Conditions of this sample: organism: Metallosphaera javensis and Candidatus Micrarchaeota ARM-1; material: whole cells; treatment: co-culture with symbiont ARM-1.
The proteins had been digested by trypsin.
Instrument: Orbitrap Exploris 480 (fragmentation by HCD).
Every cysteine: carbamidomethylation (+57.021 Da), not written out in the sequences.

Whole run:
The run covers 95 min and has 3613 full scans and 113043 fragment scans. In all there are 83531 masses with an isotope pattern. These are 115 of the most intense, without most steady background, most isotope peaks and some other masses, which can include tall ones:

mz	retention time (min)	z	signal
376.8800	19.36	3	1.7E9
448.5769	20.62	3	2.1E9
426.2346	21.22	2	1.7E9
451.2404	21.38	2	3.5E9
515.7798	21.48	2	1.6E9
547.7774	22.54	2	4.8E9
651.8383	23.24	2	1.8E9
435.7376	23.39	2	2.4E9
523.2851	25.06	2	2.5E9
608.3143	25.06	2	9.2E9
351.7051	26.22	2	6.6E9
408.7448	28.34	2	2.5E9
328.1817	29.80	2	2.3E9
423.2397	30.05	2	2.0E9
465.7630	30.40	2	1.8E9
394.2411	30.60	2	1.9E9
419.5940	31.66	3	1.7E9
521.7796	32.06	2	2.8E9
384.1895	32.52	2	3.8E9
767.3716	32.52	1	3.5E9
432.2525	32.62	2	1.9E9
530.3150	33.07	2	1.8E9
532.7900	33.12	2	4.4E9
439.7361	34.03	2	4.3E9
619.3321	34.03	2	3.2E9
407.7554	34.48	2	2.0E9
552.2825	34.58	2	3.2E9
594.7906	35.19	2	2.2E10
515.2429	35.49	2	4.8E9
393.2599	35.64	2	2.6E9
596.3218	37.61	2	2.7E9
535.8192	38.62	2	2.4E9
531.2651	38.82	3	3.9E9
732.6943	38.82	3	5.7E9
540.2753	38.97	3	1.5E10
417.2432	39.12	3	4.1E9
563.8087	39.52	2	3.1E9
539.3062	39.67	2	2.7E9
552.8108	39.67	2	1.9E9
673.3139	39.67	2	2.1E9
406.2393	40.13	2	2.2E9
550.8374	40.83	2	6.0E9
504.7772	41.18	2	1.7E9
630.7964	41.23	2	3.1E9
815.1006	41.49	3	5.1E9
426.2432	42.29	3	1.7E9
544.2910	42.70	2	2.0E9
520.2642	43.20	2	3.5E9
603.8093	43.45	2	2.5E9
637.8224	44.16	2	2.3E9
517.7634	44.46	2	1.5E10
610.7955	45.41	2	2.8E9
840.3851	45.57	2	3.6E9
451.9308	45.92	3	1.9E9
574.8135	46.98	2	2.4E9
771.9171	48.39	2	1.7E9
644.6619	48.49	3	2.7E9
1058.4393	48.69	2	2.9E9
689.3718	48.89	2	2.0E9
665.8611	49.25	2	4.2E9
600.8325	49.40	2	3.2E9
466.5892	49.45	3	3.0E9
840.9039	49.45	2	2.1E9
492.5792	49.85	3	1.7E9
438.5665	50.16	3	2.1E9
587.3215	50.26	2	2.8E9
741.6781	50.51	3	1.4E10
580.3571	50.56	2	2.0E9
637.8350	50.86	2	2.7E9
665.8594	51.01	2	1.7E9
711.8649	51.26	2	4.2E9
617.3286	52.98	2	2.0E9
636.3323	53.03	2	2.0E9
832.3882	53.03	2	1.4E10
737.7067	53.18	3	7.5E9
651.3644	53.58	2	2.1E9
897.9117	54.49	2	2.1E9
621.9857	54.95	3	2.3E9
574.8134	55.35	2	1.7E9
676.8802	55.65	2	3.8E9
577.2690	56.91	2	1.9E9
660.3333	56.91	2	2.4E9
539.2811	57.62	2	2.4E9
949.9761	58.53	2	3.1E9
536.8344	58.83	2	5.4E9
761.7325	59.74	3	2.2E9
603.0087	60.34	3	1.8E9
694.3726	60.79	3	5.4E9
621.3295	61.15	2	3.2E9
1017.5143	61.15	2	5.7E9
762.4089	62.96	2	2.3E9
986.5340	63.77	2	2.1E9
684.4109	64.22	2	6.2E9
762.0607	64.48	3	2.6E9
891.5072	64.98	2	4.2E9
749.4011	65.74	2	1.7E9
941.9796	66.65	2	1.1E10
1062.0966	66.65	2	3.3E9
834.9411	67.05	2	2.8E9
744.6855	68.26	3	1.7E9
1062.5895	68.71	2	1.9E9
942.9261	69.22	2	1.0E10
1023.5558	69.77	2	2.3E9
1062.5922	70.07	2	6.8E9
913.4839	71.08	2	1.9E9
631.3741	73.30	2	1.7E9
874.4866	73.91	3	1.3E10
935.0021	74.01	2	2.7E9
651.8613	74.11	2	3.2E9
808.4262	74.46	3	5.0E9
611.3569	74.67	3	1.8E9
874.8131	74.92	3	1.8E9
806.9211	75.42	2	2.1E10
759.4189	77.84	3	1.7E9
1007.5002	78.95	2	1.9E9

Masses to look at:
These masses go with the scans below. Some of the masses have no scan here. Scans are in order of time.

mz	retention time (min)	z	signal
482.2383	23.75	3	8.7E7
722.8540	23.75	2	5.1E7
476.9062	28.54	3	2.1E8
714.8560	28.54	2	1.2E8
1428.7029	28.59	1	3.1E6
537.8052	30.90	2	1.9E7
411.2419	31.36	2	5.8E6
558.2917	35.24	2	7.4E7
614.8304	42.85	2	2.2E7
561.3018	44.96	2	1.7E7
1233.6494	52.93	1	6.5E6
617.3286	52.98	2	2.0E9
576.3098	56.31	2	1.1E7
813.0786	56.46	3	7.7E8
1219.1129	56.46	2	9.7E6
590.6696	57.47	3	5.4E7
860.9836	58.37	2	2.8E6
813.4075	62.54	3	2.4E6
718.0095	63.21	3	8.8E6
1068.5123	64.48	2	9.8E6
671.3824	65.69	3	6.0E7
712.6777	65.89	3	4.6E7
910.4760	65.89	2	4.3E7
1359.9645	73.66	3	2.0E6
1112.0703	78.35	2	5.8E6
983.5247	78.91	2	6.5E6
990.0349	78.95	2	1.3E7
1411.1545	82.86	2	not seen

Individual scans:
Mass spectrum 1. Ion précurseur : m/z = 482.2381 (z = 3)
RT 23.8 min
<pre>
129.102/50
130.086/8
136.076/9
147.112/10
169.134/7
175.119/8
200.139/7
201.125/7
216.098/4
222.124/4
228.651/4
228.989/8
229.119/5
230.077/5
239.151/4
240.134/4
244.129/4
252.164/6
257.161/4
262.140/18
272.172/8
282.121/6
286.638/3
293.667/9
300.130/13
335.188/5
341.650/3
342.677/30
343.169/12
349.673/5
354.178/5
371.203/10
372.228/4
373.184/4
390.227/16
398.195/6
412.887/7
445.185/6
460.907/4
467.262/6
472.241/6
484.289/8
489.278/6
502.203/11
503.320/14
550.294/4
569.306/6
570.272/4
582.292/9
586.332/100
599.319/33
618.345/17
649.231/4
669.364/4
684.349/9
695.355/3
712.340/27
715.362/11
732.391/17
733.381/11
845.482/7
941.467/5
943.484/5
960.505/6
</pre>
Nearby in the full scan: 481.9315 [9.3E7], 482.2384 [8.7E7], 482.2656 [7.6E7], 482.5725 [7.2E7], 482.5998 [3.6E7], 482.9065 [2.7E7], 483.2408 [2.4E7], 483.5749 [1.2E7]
Peptide call: GSHYGPIM[Oxidation]PVSQR
How sure: very high, 99%
Not ruled out: none in contention
Peak annotations: y5 at 586.33; b7 at 712.34; b6++ at 300.13; b5 at 502.20; y6-H2O at 715.36; y5++ at 293.67; y10++ at 582.29; a7 at 684.35; Imm-Y at 136.08; y1 at 175.12; b3 at 282.12; y4 at 489.28; y5-NH3 at 569.31; b4 at 445.19; y6-CH4SO at 669.36; y3-NH3 at 373.18; precursor-CH4SO+++ at 460.91; y10-CH4SO++ at 550.29

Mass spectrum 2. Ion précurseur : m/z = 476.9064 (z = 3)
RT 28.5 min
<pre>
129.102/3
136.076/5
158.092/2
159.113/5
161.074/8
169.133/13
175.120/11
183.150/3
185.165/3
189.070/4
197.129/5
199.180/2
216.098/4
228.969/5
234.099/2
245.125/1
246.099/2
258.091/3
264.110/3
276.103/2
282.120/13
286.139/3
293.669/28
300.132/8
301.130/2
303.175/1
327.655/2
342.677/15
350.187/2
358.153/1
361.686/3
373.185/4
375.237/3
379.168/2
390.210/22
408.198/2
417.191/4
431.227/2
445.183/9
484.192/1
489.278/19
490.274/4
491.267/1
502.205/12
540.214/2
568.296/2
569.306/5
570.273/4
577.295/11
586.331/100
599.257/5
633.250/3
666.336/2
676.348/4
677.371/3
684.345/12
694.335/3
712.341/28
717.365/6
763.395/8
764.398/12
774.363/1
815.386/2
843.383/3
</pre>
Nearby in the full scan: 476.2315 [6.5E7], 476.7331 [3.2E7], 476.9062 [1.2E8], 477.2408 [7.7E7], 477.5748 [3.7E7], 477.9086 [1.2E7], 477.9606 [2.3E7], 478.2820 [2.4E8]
Compared with scan 1, this peptide measures about 16.00 Da lighter. Recurring here: scan 1's b4, b5, b6++, b7, y1, y4, y5 and y5++.
Peptide call: GSHYGPIMPVSQR
How sure: very high, 99%
Not ruled out: none in contention
Peak annotations: y5 at 586.33; y5++ at 293.67; b7 at 712.34; y3 at 390.21; y4 at 489.28; int(PV-CO) at 169.13; b3 at 282.12; a7 at 684.35; b5 at 502.21; y1 at 175.12; b4 at 445.18; b6++ at 300.13; y6 at 717.37; y5-NH3 at 569.31; b6 at 599.26; int(PV) at 197.13; Imm-Y at 136.08; a4 at 417.19; y3-NH3 at 373.19; int(SQ) at 216.10; b8 at 843.38; b3-H2O at 264.11; b7-H2O at 694.34; a8 at 815.39; int(HY) at 301.13; y6-H2O++ at 350.19; y1-NH3 at 158.09; int(YGPI) at 431.23; int(HYG) at 358.15; b5-H2O at 484.19; y2 at 303.18

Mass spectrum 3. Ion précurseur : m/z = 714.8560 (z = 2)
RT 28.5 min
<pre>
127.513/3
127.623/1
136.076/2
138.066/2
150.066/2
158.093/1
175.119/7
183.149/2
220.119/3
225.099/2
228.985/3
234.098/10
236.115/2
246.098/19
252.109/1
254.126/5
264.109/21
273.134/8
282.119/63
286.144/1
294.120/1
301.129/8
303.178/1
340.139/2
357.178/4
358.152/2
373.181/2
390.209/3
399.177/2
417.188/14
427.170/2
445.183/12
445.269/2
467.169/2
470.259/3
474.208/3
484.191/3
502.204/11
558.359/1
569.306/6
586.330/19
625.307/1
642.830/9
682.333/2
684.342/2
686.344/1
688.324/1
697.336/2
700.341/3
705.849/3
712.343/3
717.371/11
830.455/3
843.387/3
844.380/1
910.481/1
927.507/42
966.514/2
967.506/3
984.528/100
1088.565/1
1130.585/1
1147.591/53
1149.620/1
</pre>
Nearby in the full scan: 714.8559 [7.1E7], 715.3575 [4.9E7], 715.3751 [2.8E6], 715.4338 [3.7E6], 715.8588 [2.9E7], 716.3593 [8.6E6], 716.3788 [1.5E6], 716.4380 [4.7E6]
The same neutral mass as scan 2, in a different charge state and at about the same time. The peaks in common include that scan's b5, b7, b8, y1, y2, y3, y5 and y6.
Peptide call: GSHYGPIMPVSQR
How sure: very high, 99%
Not ruled out: none in contention
Peak annotations: y9 at 984.53; b3 at 282.12; y10 at 1147.59; y8 at 927.51; b3-H2O at 264.11; y5 at 586.33; a4 at 417.19; b4 at 445.18; b5 at 502.20; y6 at 717.37; y11++ at 642.83; int(HY-CO) at 273.13; int(HY) at 301.13; y1 at 175.12; y5-NH3 at 569.31; a3 at 254.13; y3 at 390.21; b8 at 843.39; precursor-H2O++ at 705.85; b7 at 712.34; y9-NH3 at 967.51; y7 at 830.46; a5 at 474.21; y6-NH3 at 700.34; b5-H2O at 484.19; int(SH) at 225.10; b4-H2O at 427.17; y9-H2O at 966.51; y3-NH3 at 373.18; int(HYG) at 358.15; a7 at 684.34; Imm-Y at 136.08; y8-NH3 at 910.48; y12++ at 686.34; y2 at 303.18; y1-NH3 at 158.09

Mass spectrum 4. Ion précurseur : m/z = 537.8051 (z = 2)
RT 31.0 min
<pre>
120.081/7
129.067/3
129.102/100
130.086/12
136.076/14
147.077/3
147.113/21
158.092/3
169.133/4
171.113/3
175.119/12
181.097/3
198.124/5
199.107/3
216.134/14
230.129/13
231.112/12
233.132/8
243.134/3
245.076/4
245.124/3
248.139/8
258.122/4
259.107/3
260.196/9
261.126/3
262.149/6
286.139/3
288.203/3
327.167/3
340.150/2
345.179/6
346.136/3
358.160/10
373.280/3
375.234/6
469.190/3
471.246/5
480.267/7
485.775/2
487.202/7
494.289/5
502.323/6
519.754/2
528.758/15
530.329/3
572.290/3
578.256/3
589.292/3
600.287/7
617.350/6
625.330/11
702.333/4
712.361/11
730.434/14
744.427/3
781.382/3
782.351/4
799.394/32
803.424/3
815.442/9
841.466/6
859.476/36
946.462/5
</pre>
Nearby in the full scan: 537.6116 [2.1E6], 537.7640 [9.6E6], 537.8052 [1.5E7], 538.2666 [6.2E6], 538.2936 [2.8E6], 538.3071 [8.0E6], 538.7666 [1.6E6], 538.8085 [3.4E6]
Peptide call: SKELDELIK
How sure: very high, 99%
Not ruled out: none in contention
Peak annotations: y1-H2O at 129.10; y7 at 859.48; y1 at 147.11; b2 at 216.13; y6 at 730.43; y1-NH3 at 130.09; int(ELD) at 358.16; y2 at 260.20; int(ELDE) at 487.20; y5 at 617.35; b3 at 345.18; y4 at 502.32; y7-H2O at 841.47; y8++ at 494.29; int(LDEL) at 471.25; b2-H2O at 198.12; b6 at 702.33; b3-H2O at 327.17; y3 at 373.28; b2-NH3 at 199.11; y8-NH3++ at 485.78; int(ELD-H2O) at 340.15

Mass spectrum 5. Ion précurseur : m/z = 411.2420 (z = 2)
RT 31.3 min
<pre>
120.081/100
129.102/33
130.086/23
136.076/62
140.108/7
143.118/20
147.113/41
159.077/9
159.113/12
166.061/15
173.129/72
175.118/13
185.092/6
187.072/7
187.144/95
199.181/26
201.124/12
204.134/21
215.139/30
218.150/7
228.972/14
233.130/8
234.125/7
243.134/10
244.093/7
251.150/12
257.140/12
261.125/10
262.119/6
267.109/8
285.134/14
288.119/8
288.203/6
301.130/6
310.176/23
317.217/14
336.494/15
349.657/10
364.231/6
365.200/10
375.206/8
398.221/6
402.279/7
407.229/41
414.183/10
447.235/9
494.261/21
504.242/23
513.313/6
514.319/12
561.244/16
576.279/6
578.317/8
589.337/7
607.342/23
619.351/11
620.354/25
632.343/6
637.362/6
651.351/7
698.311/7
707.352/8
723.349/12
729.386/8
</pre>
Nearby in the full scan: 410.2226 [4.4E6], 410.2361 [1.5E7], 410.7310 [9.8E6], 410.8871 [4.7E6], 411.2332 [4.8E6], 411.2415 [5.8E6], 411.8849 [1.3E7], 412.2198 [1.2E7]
Peptide call: TLLSPYK
How sure: very high, 98%
Not ruled out: none in contention
Peak annotations: a2 at 187.14; Imm-Y at 136.08; y3 at 407.23; y1 at 147.11; y1-H2O at 129.10; b2 at 215.14; y1-NH3 at 130.09; y5 at 607.34; y2 at 310.18; y4 at 494.26; y5-H2O at 589.34

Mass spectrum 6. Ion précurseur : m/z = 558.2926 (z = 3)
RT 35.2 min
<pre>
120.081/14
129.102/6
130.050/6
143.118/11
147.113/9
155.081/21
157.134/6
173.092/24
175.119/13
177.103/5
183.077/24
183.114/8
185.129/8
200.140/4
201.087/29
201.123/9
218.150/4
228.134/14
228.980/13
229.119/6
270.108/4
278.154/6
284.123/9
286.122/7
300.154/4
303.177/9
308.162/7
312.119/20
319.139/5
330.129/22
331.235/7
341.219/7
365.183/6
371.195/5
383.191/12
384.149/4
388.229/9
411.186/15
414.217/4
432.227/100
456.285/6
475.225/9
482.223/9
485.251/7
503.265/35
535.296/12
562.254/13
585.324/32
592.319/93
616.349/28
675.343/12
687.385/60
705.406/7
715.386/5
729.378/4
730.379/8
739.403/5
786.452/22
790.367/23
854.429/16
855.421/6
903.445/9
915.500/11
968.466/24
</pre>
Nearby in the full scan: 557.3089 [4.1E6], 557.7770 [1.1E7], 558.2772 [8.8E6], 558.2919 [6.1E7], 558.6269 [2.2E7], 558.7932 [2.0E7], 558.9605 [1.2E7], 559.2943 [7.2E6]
Peptide call: LEK[Methyl]AEPGDNIGFNVR
How sure: low, 60%
Not ruled out: LE[Methyl]KAEPGDNIGFNVR, very low, 20%
Peak annotations (top candidate): int(NIGF) at 432.23; y5 at 592.32; b5 at 585.32; b9 at 968.47; b8 at 854.43; Imm-F at 120.08; y1 at 175.12; y4 at 535.30; int(EPG) at 284.12; y3 at 388.23; y6 at 705.41; b4 at 456.29; b7 at 739.40; int(GFN) at 319.14; int(PGD) at 270.11; int(PGDN) at 384.15

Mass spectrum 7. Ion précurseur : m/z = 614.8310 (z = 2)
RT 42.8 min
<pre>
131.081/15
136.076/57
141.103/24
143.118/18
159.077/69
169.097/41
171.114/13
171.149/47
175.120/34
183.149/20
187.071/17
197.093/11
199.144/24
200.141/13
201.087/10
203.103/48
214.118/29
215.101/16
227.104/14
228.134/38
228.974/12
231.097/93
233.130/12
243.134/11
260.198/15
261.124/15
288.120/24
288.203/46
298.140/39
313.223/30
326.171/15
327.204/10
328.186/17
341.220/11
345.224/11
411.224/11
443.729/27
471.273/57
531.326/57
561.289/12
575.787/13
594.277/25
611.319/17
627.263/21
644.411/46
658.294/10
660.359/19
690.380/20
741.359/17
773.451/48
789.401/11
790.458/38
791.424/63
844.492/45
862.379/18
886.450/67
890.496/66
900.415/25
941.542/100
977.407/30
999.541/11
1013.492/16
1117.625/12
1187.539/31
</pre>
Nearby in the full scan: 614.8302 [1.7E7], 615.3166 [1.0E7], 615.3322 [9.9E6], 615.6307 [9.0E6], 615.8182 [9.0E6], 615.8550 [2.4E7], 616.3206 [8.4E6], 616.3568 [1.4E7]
Peptide call: TGEPAEISVLGR
How sure: very high, 99%
Not ruled out: none in contention
Peak annotations: y9 at 941.54; b2 at 159.08; y5 at 531.33; y9++ at 471.27; y7 at 773.45; y6 at 644.41; y8 at 844.49; int(EPA) at 298.14; y1 at 175.12; b3 at 288.12; a2 at 131.08; int(PAEI) at 411.22; y3 at 345.22

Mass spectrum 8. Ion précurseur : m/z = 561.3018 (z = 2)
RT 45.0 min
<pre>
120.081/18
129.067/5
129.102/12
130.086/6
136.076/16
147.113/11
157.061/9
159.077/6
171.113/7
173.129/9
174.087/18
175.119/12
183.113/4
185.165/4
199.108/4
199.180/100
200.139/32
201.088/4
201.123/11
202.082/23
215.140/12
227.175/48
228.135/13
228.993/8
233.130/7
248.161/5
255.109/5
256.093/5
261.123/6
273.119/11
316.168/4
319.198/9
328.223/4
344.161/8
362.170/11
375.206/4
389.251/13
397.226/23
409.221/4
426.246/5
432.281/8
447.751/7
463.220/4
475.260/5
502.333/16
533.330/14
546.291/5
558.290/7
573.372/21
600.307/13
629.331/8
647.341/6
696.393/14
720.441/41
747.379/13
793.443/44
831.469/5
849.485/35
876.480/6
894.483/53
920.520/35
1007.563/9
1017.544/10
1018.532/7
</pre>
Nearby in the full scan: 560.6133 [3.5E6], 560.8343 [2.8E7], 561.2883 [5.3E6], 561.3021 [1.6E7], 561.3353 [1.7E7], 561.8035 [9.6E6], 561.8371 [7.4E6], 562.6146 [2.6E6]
Peptide call: NSAEFAITIR
How sure: very high, 99%
Not ruled out: none in contention
Peak annotations: y6 at 720.44; y8 at 920.52; y7 at 849.49; b2 at 202.08; y5 at 573.37; a2 at 174.09; Imm-F at 120.08; y4 at 502.33; y3 at 389.25; y1 at 175.12; b3 at 273.12; y7-H2O at 831.47; b3-NH3 at 256.09; b3-H2O at 255.11
Apparently also in the isolation window: IITPYTLATK, charge 2, m/z 560.83; its peaks: y1 at 147.11; b2 at 227.18; y2 at 248.16; y3 at 319.20; b3 at 328.22; y4 at 432.28; y5 at 533.33; y6 at 696.39; y7 at 793.44

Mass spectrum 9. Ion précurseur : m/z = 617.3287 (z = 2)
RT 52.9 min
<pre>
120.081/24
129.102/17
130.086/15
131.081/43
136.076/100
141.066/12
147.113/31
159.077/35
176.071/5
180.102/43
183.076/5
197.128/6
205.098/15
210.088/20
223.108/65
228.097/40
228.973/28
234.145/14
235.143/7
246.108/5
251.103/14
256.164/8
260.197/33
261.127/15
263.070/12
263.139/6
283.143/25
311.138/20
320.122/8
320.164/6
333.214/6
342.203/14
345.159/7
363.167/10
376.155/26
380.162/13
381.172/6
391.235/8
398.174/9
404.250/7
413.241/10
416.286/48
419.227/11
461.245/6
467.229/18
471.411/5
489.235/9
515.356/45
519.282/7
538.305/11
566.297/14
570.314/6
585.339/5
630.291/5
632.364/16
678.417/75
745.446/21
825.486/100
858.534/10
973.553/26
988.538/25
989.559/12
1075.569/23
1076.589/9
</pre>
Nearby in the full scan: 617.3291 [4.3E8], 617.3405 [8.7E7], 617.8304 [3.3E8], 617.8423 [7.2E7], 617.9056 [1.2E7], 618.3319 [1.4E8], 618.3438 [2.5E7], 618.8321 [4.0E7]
Peptide call: ASSYFYVGVIK
How sure: very high, 99%
Not ruled out: none in contention
Peak annotations: y7 at 825.49; Imm-Y at 136.08; y6 at 678.42; int(SY-CO) at 223.11; y4 at 416.29; y5 at 515.36; a2 at 131.08; b3-H2O at 228.10; b2 at 159.08; y2 at 260.20; y1 at 147.11; int(YF-CO) at 283.14; y8 at 988.54; Imm-F at 120.08; y9 at 1075.57; int(YF) at 311.14; int(FYVG) at 467.23; y1-H2O at 129.10; y1-NH3 at 130.09; int(SY) at 251.10; int(SYF-H2O) at 380.16; b2-H2O at 141.07; int(YVGV) at 419.23; y7++ at 413.24; int(SYF) at 398.17; int(VGV) at 256.16; int(YV-CO) at 235.14; int(YV) at 263.14; b3 at 246.11

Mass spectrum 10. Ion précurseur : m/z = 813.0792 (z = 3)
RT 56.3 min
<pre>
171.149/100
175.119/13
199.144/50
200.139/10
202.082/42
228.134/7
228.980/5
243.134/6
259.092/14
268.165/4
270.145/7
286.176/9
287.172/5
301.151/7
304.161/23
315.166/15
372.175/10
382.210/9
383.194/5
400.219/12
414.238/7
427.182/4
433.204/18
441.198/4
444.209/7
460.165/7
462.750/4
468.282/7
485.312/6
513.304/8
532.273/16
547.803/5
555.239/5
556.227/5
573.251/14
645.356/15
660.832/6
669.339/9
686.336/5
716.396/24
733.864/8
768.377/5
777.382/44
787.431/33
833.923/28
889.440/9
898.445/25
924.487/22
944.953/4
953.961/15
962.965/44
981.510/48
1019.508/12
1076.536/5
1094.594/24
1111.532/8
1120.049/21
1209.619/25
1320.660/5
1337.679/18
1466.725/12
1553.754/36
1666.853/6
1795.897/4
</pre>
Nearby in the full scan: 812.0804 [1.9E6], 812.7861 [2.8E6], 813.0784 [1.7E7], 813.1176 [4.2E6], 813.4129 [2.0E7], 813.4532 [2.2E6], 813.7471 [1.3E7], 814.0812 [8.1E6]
Peptide call: VVSNIEEISEQDLGHAALVEER
How sure: very high, 99%
Not ruled out: none in contention
Peak annotations: a2 at 171.15; b2 at 199.14; y9 at 981.51; y14++ at 777.38; y17++ at 962.97; int(SN) at 202.08; y14 at 1553.75; y7 at 787.43; y15++ at 833.92; y16++ at 898.45; y11 at 1209.62; y6 at 716.40; y10 at 1094.59; y2 at 304.16; y8 at 924.49; y20++ at 1120.05; y12 at 1337.68; y3 at 433.20; y4 at 532.27; y17-H2O++ at 953.96; y5 at 645.36; int(SNI) at 315.17; int(EE) at 259.09; y1 at 175.12; b4 at 400.22; y18++ at 1019.51; y13 at 1466.73; int(NI-CO) at 200.14; int(IEE) at 372.18; y12++ at 669.34; b3 at 286.18; y16-H2O++ at 889.44; b4-H2O at 382.21; y20-NH3++ at 1111.53; b5 at 513.30; y13++ at 733.86; int(SNIE) at 444.21; int(VSN) at 301.15; int(SEQD) at 460.17; int(VSNI) at 414.24; int(NI) at 228.13; int(IE) at 243.13; y15 at 1666.85; y12-NH3++ at 660.83; a5 at 485.31; y10++ at 547.80; y14-H2O++ at 768.38; y12-NH3 at 1320.66; b4-NH3 at 383.19; y19++ at 1076.54; y16 at 1795.90; b3-H2O at 268.17; y8++ at 462.75

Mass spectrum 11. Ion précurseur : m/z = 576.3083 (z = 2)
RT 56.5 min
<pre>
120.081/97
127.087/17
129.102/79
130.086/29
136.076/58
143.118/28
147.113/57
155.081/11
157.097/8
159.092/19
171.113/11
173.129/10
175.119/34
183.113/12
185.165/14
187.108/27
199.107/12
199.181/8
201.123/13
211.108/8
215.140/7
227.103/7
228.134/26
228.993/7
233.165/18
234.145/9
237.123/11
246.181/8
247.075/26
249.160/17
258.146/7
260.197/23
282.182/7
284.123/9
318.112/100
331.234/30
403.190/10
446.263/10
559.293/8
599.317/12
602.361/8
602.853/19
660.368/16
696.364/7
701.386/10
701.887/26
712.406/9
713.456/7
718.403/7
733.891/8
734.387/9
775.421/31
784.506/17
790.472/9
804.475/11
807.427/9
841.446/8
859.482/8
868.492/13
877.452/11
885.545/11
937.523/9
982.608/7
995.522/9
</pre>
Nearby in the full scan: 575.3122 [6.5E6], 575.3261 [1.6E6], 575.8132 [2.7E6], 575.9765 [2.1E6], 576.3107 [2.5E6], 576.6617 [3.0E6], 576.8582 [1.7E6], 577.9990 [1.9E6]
Peptide call: GVGPEIFFASK
How sure: high, 90%
Not ruled out: none in contention
Peak annotations: Imm-F at 120.08; a2 at 129.10; y1 at 147.11; y1-NH3 at 130.09; y5 at 599.32; y2 at 234.15; y9 at 995.52; y6 at 712.41; int(GPE) at 284.12; b2 at 157.10; y7 at 841.45

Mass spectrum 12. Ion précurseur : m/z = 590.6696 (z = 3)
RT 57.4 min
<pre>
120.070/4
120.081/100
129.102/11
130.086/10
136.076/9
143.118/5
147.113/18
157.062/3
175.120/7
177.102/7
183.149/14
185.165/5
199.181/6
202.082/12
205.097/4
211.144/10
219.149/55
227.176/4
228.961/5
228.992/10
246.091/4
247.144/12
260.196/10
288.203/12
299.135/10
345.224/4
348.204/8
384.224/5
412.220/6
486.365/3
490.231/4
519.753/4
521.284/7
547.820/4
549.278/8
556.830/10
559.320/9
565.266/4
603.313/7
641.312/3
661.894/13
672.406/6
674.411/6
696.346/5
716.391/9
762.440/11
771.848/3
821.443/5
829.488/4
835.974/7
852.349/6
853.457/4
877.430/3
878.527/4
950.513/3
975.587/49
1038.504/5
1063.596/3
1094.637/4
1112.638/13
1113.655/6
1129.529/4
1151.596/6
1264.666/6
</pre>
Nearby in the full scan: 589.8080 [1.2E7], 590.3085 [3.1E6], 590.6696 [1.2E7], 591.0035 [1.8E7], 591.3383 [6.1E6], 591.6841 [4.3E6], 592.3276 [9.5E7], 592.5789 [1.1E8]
Peptide call: VFSNPLHPYTQLLIK
How sure: very high, 99%
Not ruled out: none in contention
Peak annotations: Imm-F at 120.08; a2 at 219.15; y8 at 975.59; y1 at 147.11; int(PL-CO) at 183.15; y9 at 1112.64; y11++ at 661.89; int(SN) at 202.08; b2 at 247.14; y1-H2O at 129.10; y13++ at 762.44; int(SNP) at 299.14; y2 at 260.20; y9++ at 556.83; y1-NH3 at 130.09; int(PL) at 211.14; Imm-Y at 136.08; int(PLH) at 348.20; int(PYTQL) at 603.31; y14++ at 835.97; int(LL-CO) at 199.18; int(SNPL) at 412.22; b9-NH3 at 1038.50; y7 at 878.53; y9-H2O at 1094.64; int(LL) at 227.18; int(PYTQ) at 490.23; b9-NH3++ at 519.75; y9-H2O++ at 547.82; y4 at 486.37

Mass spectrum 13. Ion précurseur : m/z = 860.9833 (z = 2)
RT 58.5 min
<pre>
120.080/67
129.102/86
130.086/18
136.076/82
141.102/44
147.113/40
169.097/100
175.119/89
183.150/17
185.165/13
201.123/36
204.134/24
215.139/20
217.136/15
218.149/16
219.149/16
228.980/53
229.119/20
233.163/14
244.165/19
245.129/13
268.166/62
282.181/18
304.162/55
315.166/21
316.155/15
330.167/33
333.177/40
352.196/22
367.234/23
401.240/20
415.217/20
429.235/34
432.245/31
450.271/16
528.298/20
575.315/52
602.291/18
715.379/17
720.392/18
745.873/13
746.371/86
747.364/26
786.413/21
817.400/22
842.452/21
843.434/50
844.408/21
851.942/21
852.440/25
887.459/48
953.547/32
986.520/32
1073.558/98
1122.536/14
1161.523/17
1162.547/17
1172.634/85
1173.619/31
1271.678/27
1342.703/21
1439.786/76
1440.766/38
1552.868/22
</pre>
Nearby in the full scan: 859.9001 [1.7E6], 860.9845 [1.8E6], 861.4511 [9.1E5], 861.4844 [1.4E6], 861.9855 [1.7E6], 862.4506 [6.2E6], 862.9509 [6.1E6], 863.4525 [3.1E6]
Peptide call: APLPAVVSVTGEINTPR
How sure: very high, 99%
Not ruled out: none in contention
Peak annotations: b2 at 169.10; y10 at 1073.56; y1 at 175.12; y11 at 1172.63; y14 at 1439.79; int(PAV) at 268.17; y8 at 887.46; a2 at 141.10; y9 at 986.52; int(PAVV) at 367.23; y15 at 1552.87; y7 at 786.41; b3 at 282.18; y14++ at 720.39; b5 at 450.27

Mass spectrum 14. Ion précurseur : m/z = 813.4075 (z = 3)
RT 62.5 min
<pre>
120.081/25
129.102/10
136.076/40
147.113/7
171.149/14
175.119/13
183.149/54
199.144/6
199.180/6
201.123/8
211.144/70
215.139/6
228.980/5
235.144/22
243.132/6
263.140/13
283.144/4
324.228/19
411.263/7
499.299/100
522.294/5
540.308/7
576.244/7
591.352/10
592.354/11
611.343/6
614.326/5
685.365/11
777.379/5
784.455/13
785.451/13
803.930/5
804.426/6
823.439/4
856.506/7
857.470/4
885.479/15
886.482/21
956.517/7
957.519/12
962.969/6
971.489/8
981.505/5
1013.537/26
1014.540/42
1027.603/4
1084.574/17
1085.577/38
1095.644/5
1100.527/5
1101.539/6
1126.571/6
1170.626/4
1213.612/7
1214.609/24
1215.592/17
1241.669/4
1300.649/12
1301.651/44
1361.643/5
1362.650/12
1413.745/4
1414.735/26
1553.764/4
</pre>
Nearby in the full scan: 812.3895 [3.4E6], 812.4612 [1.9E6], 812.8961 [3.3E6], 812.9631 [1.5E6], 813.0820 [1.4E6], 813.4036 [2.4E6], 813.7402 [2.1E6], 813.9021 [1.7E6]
Peptide call: VVSN[Deamidated]IEEISEQDLGHAALVEER
How sure: low, 40%
Not ruled out: none in contention
Peak annotations: a2 at 171.15; y1 at 175.12; b2 at 199.14; b10 at 1101.54; y17++ at 962.97; y9 at 981.51; y14++ at 777.38; y14 at 1553.76

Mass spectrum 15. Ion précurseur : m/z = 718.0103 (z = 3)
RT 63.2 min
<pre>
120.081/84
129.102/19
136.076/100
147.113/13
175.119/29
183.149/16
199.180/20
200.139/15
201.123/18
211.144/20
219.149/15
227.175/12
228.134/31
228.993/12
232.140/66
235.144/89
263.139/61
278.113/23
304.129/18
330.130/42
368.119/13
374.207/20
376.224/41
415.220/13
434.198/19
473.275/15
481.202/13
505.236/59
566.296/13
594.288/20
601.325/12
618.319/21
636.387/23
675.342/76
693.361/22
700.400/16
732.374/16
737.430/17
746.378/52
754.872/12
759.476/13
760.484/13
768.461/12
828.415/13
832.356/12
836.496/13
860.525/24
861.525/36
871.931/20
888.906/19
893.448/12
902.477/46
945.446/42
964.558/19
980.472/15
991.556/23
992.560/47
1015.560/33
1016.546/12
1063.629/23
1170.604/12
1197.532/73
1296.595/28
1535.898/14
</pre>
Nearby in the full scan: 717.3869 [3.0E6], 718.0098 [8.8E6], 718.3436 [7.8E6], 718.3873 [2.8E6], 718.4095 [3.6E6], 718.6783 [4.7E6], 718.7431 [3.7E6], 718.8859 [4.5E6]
Peptide call: none found

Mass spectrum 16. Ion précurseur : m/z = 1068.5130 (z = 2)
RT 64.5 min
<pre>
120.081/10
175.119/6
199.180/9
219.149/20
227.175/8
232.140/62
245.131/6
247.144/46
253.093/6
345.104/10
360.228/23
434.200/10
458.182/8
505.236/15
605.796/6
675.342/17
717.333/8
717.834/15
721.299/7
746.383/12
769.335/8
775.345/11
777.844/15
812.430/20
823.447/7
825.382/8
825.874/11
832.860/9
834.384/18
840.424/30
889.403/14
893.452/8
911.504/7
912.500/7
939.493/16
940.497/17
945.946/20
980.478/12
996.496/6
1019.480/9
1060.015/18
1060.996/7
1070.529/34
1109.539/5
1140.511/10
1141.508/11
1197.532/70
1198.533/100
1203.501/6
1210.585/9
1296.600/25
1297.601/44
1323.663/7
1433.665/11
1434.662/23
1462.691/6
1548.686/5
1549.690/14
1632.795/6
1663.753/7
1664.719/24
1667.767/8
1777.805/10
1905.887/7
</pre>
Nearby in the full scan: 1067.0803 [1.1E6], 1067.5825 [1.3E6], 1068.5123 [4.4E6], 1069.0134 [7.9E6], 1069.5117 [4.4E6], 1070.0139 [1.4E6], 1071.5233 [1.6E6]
Peptide call: VFLLDDHVGCSFAGLASDGR
How sure: moderate, 80%
Not ruled out: VFLIDDHVGCSFAGLASDGR, very low, 20%
Peak annotations (top candidate): y12 M+1 at 1198.53; y12 at 1197.53; y2 at 232.14; b2 at 247.14; b7 at 840.42; y13 at 1296.60; b3 at 360.23; a2 at 219.15; a7 at 812.43; y7 at 675.34; b8 M+1 at 940.50; b8 at 939.49; y5 at 505.24; y10 at 980.48; y8 at 746.38; y11 M+1 at 1141.51; y14 at 1433.67; y4 at 434.20; y11 at 1140.51; Imm-F at 120.08; int(LL-CO) at 199.18; y9 at 893.45; y14++ at 717.33; int(LL) at 227.18; a8 M+1 at 912.50; a8 at 911.50; y1 at 175.12; int(DH) at 253.09; y15 at 1548.69

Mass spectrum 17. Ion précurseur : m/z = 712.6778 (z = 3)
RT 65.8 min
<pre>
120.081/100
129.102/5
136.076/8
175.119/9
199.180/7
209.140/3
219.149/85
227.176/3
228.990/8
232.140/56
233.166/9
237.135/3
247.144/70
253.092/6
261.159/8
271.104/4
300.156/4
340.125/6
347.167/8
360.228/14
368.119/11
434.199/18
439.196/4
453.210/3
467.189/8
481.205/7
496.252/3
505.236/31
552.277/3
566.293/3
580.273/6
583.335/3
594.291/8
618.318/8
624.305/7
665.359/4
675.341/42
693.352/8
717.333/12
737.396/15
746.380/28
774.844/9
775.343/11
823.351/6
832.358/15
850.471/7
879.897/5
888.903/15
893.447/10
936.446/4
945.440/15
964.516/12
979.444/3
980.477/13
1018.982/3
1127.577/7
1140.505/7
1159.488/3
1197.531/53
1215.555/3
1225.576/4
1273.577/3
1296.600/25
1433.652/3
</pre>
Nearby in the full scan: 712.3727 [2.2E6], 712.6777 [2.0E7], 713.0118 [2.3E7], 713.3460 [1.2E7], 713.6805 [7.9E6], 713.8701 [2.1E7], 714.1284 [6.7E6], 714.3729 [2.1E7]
Peptide call: VFLLDDHVGCSFAGLASDGR
How sure: moderate, 80%
Not ruled out: VFLIDDHVGCSFAGLASDGR, very low, 20%
Peak annotations (top candidate): Imm-F at 120.08; a2 at 219.15; b2 at 247.14; y2 at 232.14; y12 at 1197.53; y7 at 675.34; y5 at 505.24; y8 at 746.38; y13 at 1296.60; y4 at 434.20; y17++ at 888.90; y16++ at 832.36; y18++ at 945.44; b3 at 360.23; y10 at 980.48; y14++ at 717.33; int(DDH) at 368.12; y15++ M+1 at 775.34; y9 at 893.45; y15++ at 774.84; int(FL-CO) at 233.17; y1 at 175.12; y6 at 618.32; y3 at 347.17; int(DDHV) at 467.19; int(FL) at 261.16; int(LDDH) at 481.21; y11 at 1140.51; int(LL-CO) at 199.18; y16-H2O++ at 823.35; int(DH) at 253.09; y17-H2O++ at 879.90; y18-H2O++ at 936.45; b11-H2O at 1225.58; int(HV) at 237.14; int(HV-CO) at 209.14; y14 at 1433.65; int(LL) at 227.18; y19++ at 1018.98

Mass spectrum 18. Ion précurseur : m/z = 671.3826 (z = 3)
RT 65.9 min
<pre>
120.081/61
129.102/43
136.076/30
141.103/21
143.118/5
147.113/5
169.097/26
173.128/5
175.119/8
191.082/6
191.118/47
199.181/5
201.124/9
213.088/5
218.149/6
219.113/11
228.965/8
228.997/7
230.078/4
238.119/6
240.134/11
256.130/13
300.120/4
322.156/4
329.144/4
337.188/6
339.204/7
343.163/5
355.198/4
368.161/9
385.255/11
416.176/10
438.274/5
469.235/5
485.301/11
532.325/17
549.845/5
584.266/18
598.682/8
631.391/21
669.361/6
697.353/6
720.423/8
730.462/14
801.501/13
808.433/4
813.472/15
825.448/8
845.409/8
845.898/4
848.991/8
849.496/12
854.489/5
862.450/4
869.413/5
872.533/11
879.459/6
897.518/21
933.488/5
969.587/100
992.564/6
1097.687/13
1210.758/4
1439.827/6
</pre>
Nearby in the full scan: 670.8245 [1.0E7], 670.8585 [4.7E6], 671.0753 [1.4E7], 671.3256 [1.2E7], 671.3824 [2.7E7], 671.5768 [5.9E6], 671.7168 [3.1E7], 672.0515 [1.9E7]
Peptide call: AFPASVNDLKPAAVVFPLR
How sure: very high, 99%
Not ruled out: none in contention
Peak annotations: y9 at 969.59; Imm-F at 120.08; a2 at 191.12; int(PA) at 169.10; y17++ at 897.52; int(PA-CO) at 141.10; y5 at 631.39; int(PASVND) at 584.27; y4 at 532.33; y15++ at 813.47; y6 at 730.46; int(PAS) at 256.13; y10 at 1097.69; y7 at 801.50; y16++ M+1 at 849.50; int(PAA) at 240.13; b2 at 219.11; y8 at 872.53; y9++ at 485.30; y3 at 385.26; int(SVND) at 416.18; y17+++ at 598.68; y1 at 175.12; y16++ at 848.99; y13++ at 720.42; int(PAAV) at 339.20; int(PAS-H2O) at 238.12; y13 at 1439.83; int(NDL) at 343.16; int(PAAVV) at 438.27; int(PASV) at 355.20; int(VND) at 329.14; int(ND) at 230.08; y11 at 1210.76

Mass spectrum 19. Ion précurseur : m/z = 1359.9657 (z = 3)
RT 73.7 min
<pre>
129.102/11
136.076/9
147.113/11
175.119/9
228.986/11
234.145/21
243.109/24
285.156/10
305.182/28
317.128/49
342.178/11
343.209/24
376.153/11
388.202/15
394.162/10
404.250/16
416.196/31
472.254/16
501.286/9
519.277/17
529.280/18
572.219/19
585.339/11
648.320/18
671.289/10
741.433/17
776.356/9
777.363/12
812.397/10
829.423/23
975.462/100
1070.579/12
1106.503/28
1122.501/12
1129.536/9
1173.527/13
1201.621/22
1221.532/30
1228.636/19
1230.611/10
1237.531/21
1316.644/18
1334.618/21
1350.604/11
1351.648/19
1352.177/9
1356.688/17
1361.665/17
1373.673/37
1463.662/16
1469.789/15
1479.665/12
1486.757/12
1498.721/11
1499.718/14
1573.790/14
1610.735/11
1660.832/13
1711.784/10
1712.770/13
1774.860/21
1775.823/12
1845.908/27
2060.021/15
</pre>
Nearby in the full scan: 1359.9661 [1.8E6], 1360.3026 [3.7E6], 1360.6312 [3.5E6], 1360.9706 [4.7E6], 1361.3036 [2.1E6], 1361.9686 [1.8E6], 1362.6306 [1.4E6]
Peptide call: MGQVISNVGDKVQIM[Oxidation]DLETYETFEIDMPTEEDVASK
How sure: very high, 99%
Not ruled out: none in contention
Peak annotations: y9 at 975.46; b3 at 317.13; b4 at 416.20; y11 at 1221.53; y3 at 305.18; y10 at 1106.50; b8 at 829.42; y2 at 234.15; y12 at 1334.62; b12 at 1228.64; int(PTEED) at 572.22; y6 at 648.32; b5 at 529.28; b13 at 1356.69; y5 at 519.28; y4 at 404.25; y13 at 1463.66; b14 at 1469.79; a4 at 388.20; y7 at 777.36; y1 at 147.11; int(IM[Oxidation]D) at 376.15; y1-H2O at 129.10; y14 at 1610.74; b8-NH3 at 812.40; y15 at 1711.78; int(ETY) at 394.16; int(GQV) at 285.16; int(PTEEDV) at 671.29; Imm-Y at 136.08; a5 at 501.29

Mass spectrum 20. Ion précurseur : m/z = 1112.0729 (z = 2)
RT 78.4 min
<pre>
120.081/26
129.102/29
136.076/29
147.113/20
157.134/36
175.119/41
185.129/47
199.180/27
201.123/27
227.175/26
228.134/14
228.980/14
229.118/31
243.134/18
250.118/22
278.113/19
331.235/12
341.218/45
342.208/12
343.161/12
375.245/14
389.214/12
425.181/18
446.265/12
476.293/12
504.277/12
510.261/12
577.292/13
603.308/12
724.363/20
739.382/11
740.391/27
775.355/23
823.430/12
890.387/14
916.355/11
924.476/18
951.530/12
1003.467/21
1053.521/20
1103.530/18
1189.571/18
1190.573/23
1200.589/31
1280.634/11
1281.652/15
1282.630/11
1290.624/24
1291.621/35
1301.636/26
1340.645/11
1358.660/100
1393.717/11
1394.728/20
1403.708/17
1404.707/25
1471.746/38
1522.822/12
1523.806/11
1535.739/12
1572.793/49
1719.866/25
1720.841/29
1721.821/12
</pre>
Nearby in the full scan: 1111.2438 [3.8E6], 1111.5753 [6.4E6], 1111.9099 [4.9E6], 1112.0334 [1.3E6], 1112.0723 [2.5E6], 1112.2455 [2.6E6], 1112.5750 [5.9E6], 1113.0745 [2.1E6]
Peptide call: unassigned

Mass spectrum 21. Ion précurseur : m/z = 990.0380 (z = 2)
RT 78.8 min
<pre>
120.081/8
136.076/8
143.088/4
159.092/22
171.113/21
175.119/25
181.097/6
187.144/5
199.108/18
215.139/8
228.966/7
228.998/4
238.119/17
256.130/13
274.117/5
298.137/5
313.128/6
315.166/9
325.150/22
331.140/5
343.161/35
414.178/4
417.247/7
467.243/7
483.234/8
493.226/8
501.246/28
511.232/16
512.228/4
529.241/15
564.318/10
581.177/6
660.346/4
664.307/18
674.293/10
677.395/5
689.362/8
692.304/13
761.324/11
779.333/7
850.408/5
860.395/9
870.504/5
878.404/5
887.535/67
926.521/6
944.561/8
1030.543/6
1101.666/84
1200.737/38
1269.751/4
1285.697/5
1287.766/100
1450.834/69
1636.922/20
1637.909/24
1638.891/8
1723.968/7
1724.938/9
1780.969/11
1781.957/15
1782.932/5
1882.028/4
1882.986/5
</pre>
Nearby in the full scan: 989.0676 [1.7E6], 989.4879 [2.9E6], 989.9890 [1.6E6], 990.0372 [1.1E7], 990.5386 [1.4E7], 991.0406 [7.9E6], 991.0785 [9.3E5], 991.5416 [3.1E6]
Peptide call: PTGSWYSVLTPLLFLER
How sure: very high, 99%
Not ruled out: none in contention
Peak annotations: y11 at 1287.77; y9 at 1101.67; y12 at 1450.83; y7 at 887.54; y10 at 1200.74; b4 at 343.16; a5 at 501.25; y1 at 175.12; Imm-W at 159.09; b4-H2O at 325.15; a2 at 171.11; y13 at 1636.92; a6 at 664.31; b2 at 199.11; b3-H2O at 238.12; b5-H2O at 511.23; y15 M+1 at 1781.96; b5 at 529.24; b3 at 256.13; b6 at 692.30; b7-H2O at 761.32; y15 at 1780.97; b6-H2O at 674.29; y4 at 564.32; b8-H2O at 860.40; a4 at 315.17; int(LT) at 215.14; Imm-F at 120.08; Imm-Y at 136.08; b7 at 779.33; y3 at 417.25; b2-H2O at 181.10; int(GSW-H2O) at 313.13; y5 at 677.40; a8 at 850.41; b8 at 878.40; int(GSW) at 331.14; int(SW) at 274.12; int(LT-CO) at 187.14; y7-NH3 at 870.50; y16 at 1882.03; y11-H2O at 1269.75

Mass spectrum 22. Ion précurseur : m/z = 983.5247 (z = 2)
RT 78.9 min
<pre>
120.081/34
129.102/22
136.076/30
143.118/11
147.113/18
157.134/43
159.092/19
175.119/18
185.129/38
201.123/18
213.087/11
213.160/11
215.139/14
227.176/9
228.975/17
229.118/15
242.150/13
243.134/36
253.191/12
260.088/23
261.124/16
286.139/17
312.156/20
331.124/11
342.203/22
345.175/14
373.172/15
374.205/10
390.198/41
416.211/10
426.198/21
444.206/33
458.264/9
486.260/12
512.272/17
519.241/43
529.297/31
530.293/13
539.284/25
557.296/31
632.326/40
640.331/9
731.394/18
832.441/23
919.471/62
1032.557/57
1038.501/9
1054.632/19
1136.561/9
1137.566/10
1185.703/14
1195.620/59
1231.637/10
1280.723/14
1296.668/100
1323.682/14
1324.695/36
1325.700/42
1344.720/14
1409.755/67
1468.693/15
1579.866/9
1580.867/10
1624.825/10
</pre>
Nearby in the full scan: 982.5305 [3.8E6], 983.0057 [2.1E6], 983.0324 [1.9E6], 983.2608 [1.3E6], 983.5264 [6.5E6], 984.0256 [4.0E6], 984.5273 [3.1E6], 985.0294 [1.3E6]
Peptide call: ALSDGLLTYLSTVIEGGEK
How sure: very high, 99%
Not ruled out: none in contention
Peak annotations: y12 at 1296.67; y13 at 1409.76; y9 at 919.47; y11 at 1195.62; y10 at 1032.56; a2 at 157.13; y5 at 519.24; y4 at 390.20; y6 at 632.33; b2 at 185.13; int(IE) at 243.13; b5 at 444.21; a6 at 529.30; b6 at 557.30; Imm-Y at 136.08; b6-H2O at 539.28; y8 at 832.44; int(SDG) at 260.09; y1-H2O at 129.10; int(VIE) at 342.20; b5-H2O at 426.20; int(LS) at 201.12; y7 at 731.39; y1 at 147.11; int(DGL) at 286.14; y4-NH3 at 373.17; int(LT) at 215.14; int(VI) at 213.16; y15 M+1 at 1580.87; int(LL) at 227.18; y15 at 1579.87; y12-NH3++ at 640.33

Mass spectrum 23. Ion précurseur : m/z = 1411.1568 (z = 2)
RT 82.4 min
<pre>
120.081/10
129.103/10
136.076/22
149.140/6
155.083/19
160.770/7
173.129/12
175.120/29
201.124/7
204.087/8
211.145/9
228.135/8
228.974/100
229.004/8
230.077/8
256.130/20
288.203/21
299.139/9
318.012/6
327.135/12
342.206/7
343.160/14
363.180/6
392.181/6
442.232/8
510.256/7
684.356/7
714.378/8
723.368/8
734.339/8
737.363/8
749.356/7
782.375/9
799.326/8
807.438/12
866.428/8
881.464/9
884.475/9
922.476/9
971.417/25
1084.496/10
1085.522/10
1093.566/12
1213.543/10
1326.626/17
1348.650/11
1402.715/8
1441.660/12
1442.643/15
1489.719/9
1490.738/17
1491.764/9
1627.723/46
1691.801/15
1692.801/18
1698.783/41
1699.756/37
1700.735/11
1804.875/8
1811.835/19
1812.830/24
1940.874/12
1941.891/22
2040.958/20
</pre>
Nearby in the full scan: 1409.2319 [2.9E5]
Peptide call: YYLDNLVELAGEDLEITACEFGMR
How sure: very high, 99%
Not ruled out: none in contention
Peak annotations: y14 at 1627.72; y1 at 175.12; y8 at 971.42; y16 M+1 at 1812.83; Imm-Y at 136.08; y17 M+1 at 1941.89; y16 at 1811.84; y11 at 1326.63; int(LDN) at 343.16; y12 at 1441.66; y17 at 1940.87; b2 at 327.14; y10 at 1213.54; y9 at 1084.50; Imm-F at 120.08; a2 at 299.14; b6 at 782.38; int(DNLV) at 442.23; y6 at 799.33; int(LVE) at 342.21; y4 at 510.26; int(YLD) at 392.18; y3 at 363.18

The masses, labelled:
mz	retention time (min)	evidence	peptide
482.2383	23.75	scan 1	GSHYGPIM[Oxidation]PVSQR
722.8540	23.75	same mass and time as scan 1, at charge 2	GSHYGPIM[Oxidation]PVSQR
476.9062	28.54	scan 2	GSHYGPIMPVSQR
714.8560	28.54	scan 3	GSHYGPIMPVSQR
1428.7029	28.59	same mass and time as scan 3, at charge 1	GSHYGPIMPVSQR
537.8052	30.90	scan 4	SKELDELIK
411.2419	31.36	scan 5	TLLSPYK
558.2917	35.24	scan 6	LEK[Methyl]AEPGDNIGFNVR (uncertain)
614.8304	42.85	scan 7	TGEPAEISVLGR
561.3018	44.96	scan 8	NSAEFAITIR
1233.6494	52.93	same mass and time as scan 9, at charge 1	ASSYFYVGVIK
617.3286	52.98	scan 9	ASSYFYVGVIK
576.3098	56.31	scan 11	GVGPEIFFASK
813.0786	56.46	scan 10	VVSNIEEISEQDLGHAALVEER
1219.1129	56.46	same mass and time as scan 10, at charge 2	VVSNIEEISEQDLGHAALVEER
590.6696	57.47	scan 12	VFSNPLHPYTQLLIK
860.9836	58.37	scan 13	APLPAVVSVTGEINTPR
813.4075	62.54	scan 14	VVSN[Deamidated]IEEISEQDLGHAALVEER (only a guess)
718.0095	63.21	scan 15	unassigned
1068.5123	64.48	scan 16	VFLLDDHVGCSFAGLASDGR (I or L uncertain)
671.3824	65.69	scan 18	AFPASVNDLKPAAVVFPLR
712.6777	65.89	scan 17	VFLLDDHVGCSFAGLASDGR (I or L uncertain)
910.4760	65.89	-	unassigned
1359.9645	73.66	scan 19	MGQVISNVGDKVQIM[Oxidation]DLETYETFEIDMPTEEDVASK
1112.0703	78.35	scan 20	unassigned
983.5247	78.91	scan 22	ALSDGLLTYLSTVIEGGEK
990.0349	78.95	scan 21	PTGSWYSVLTPLLFLER
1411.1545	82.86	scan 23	YYLDNLVELAGEDLEITACEFGMR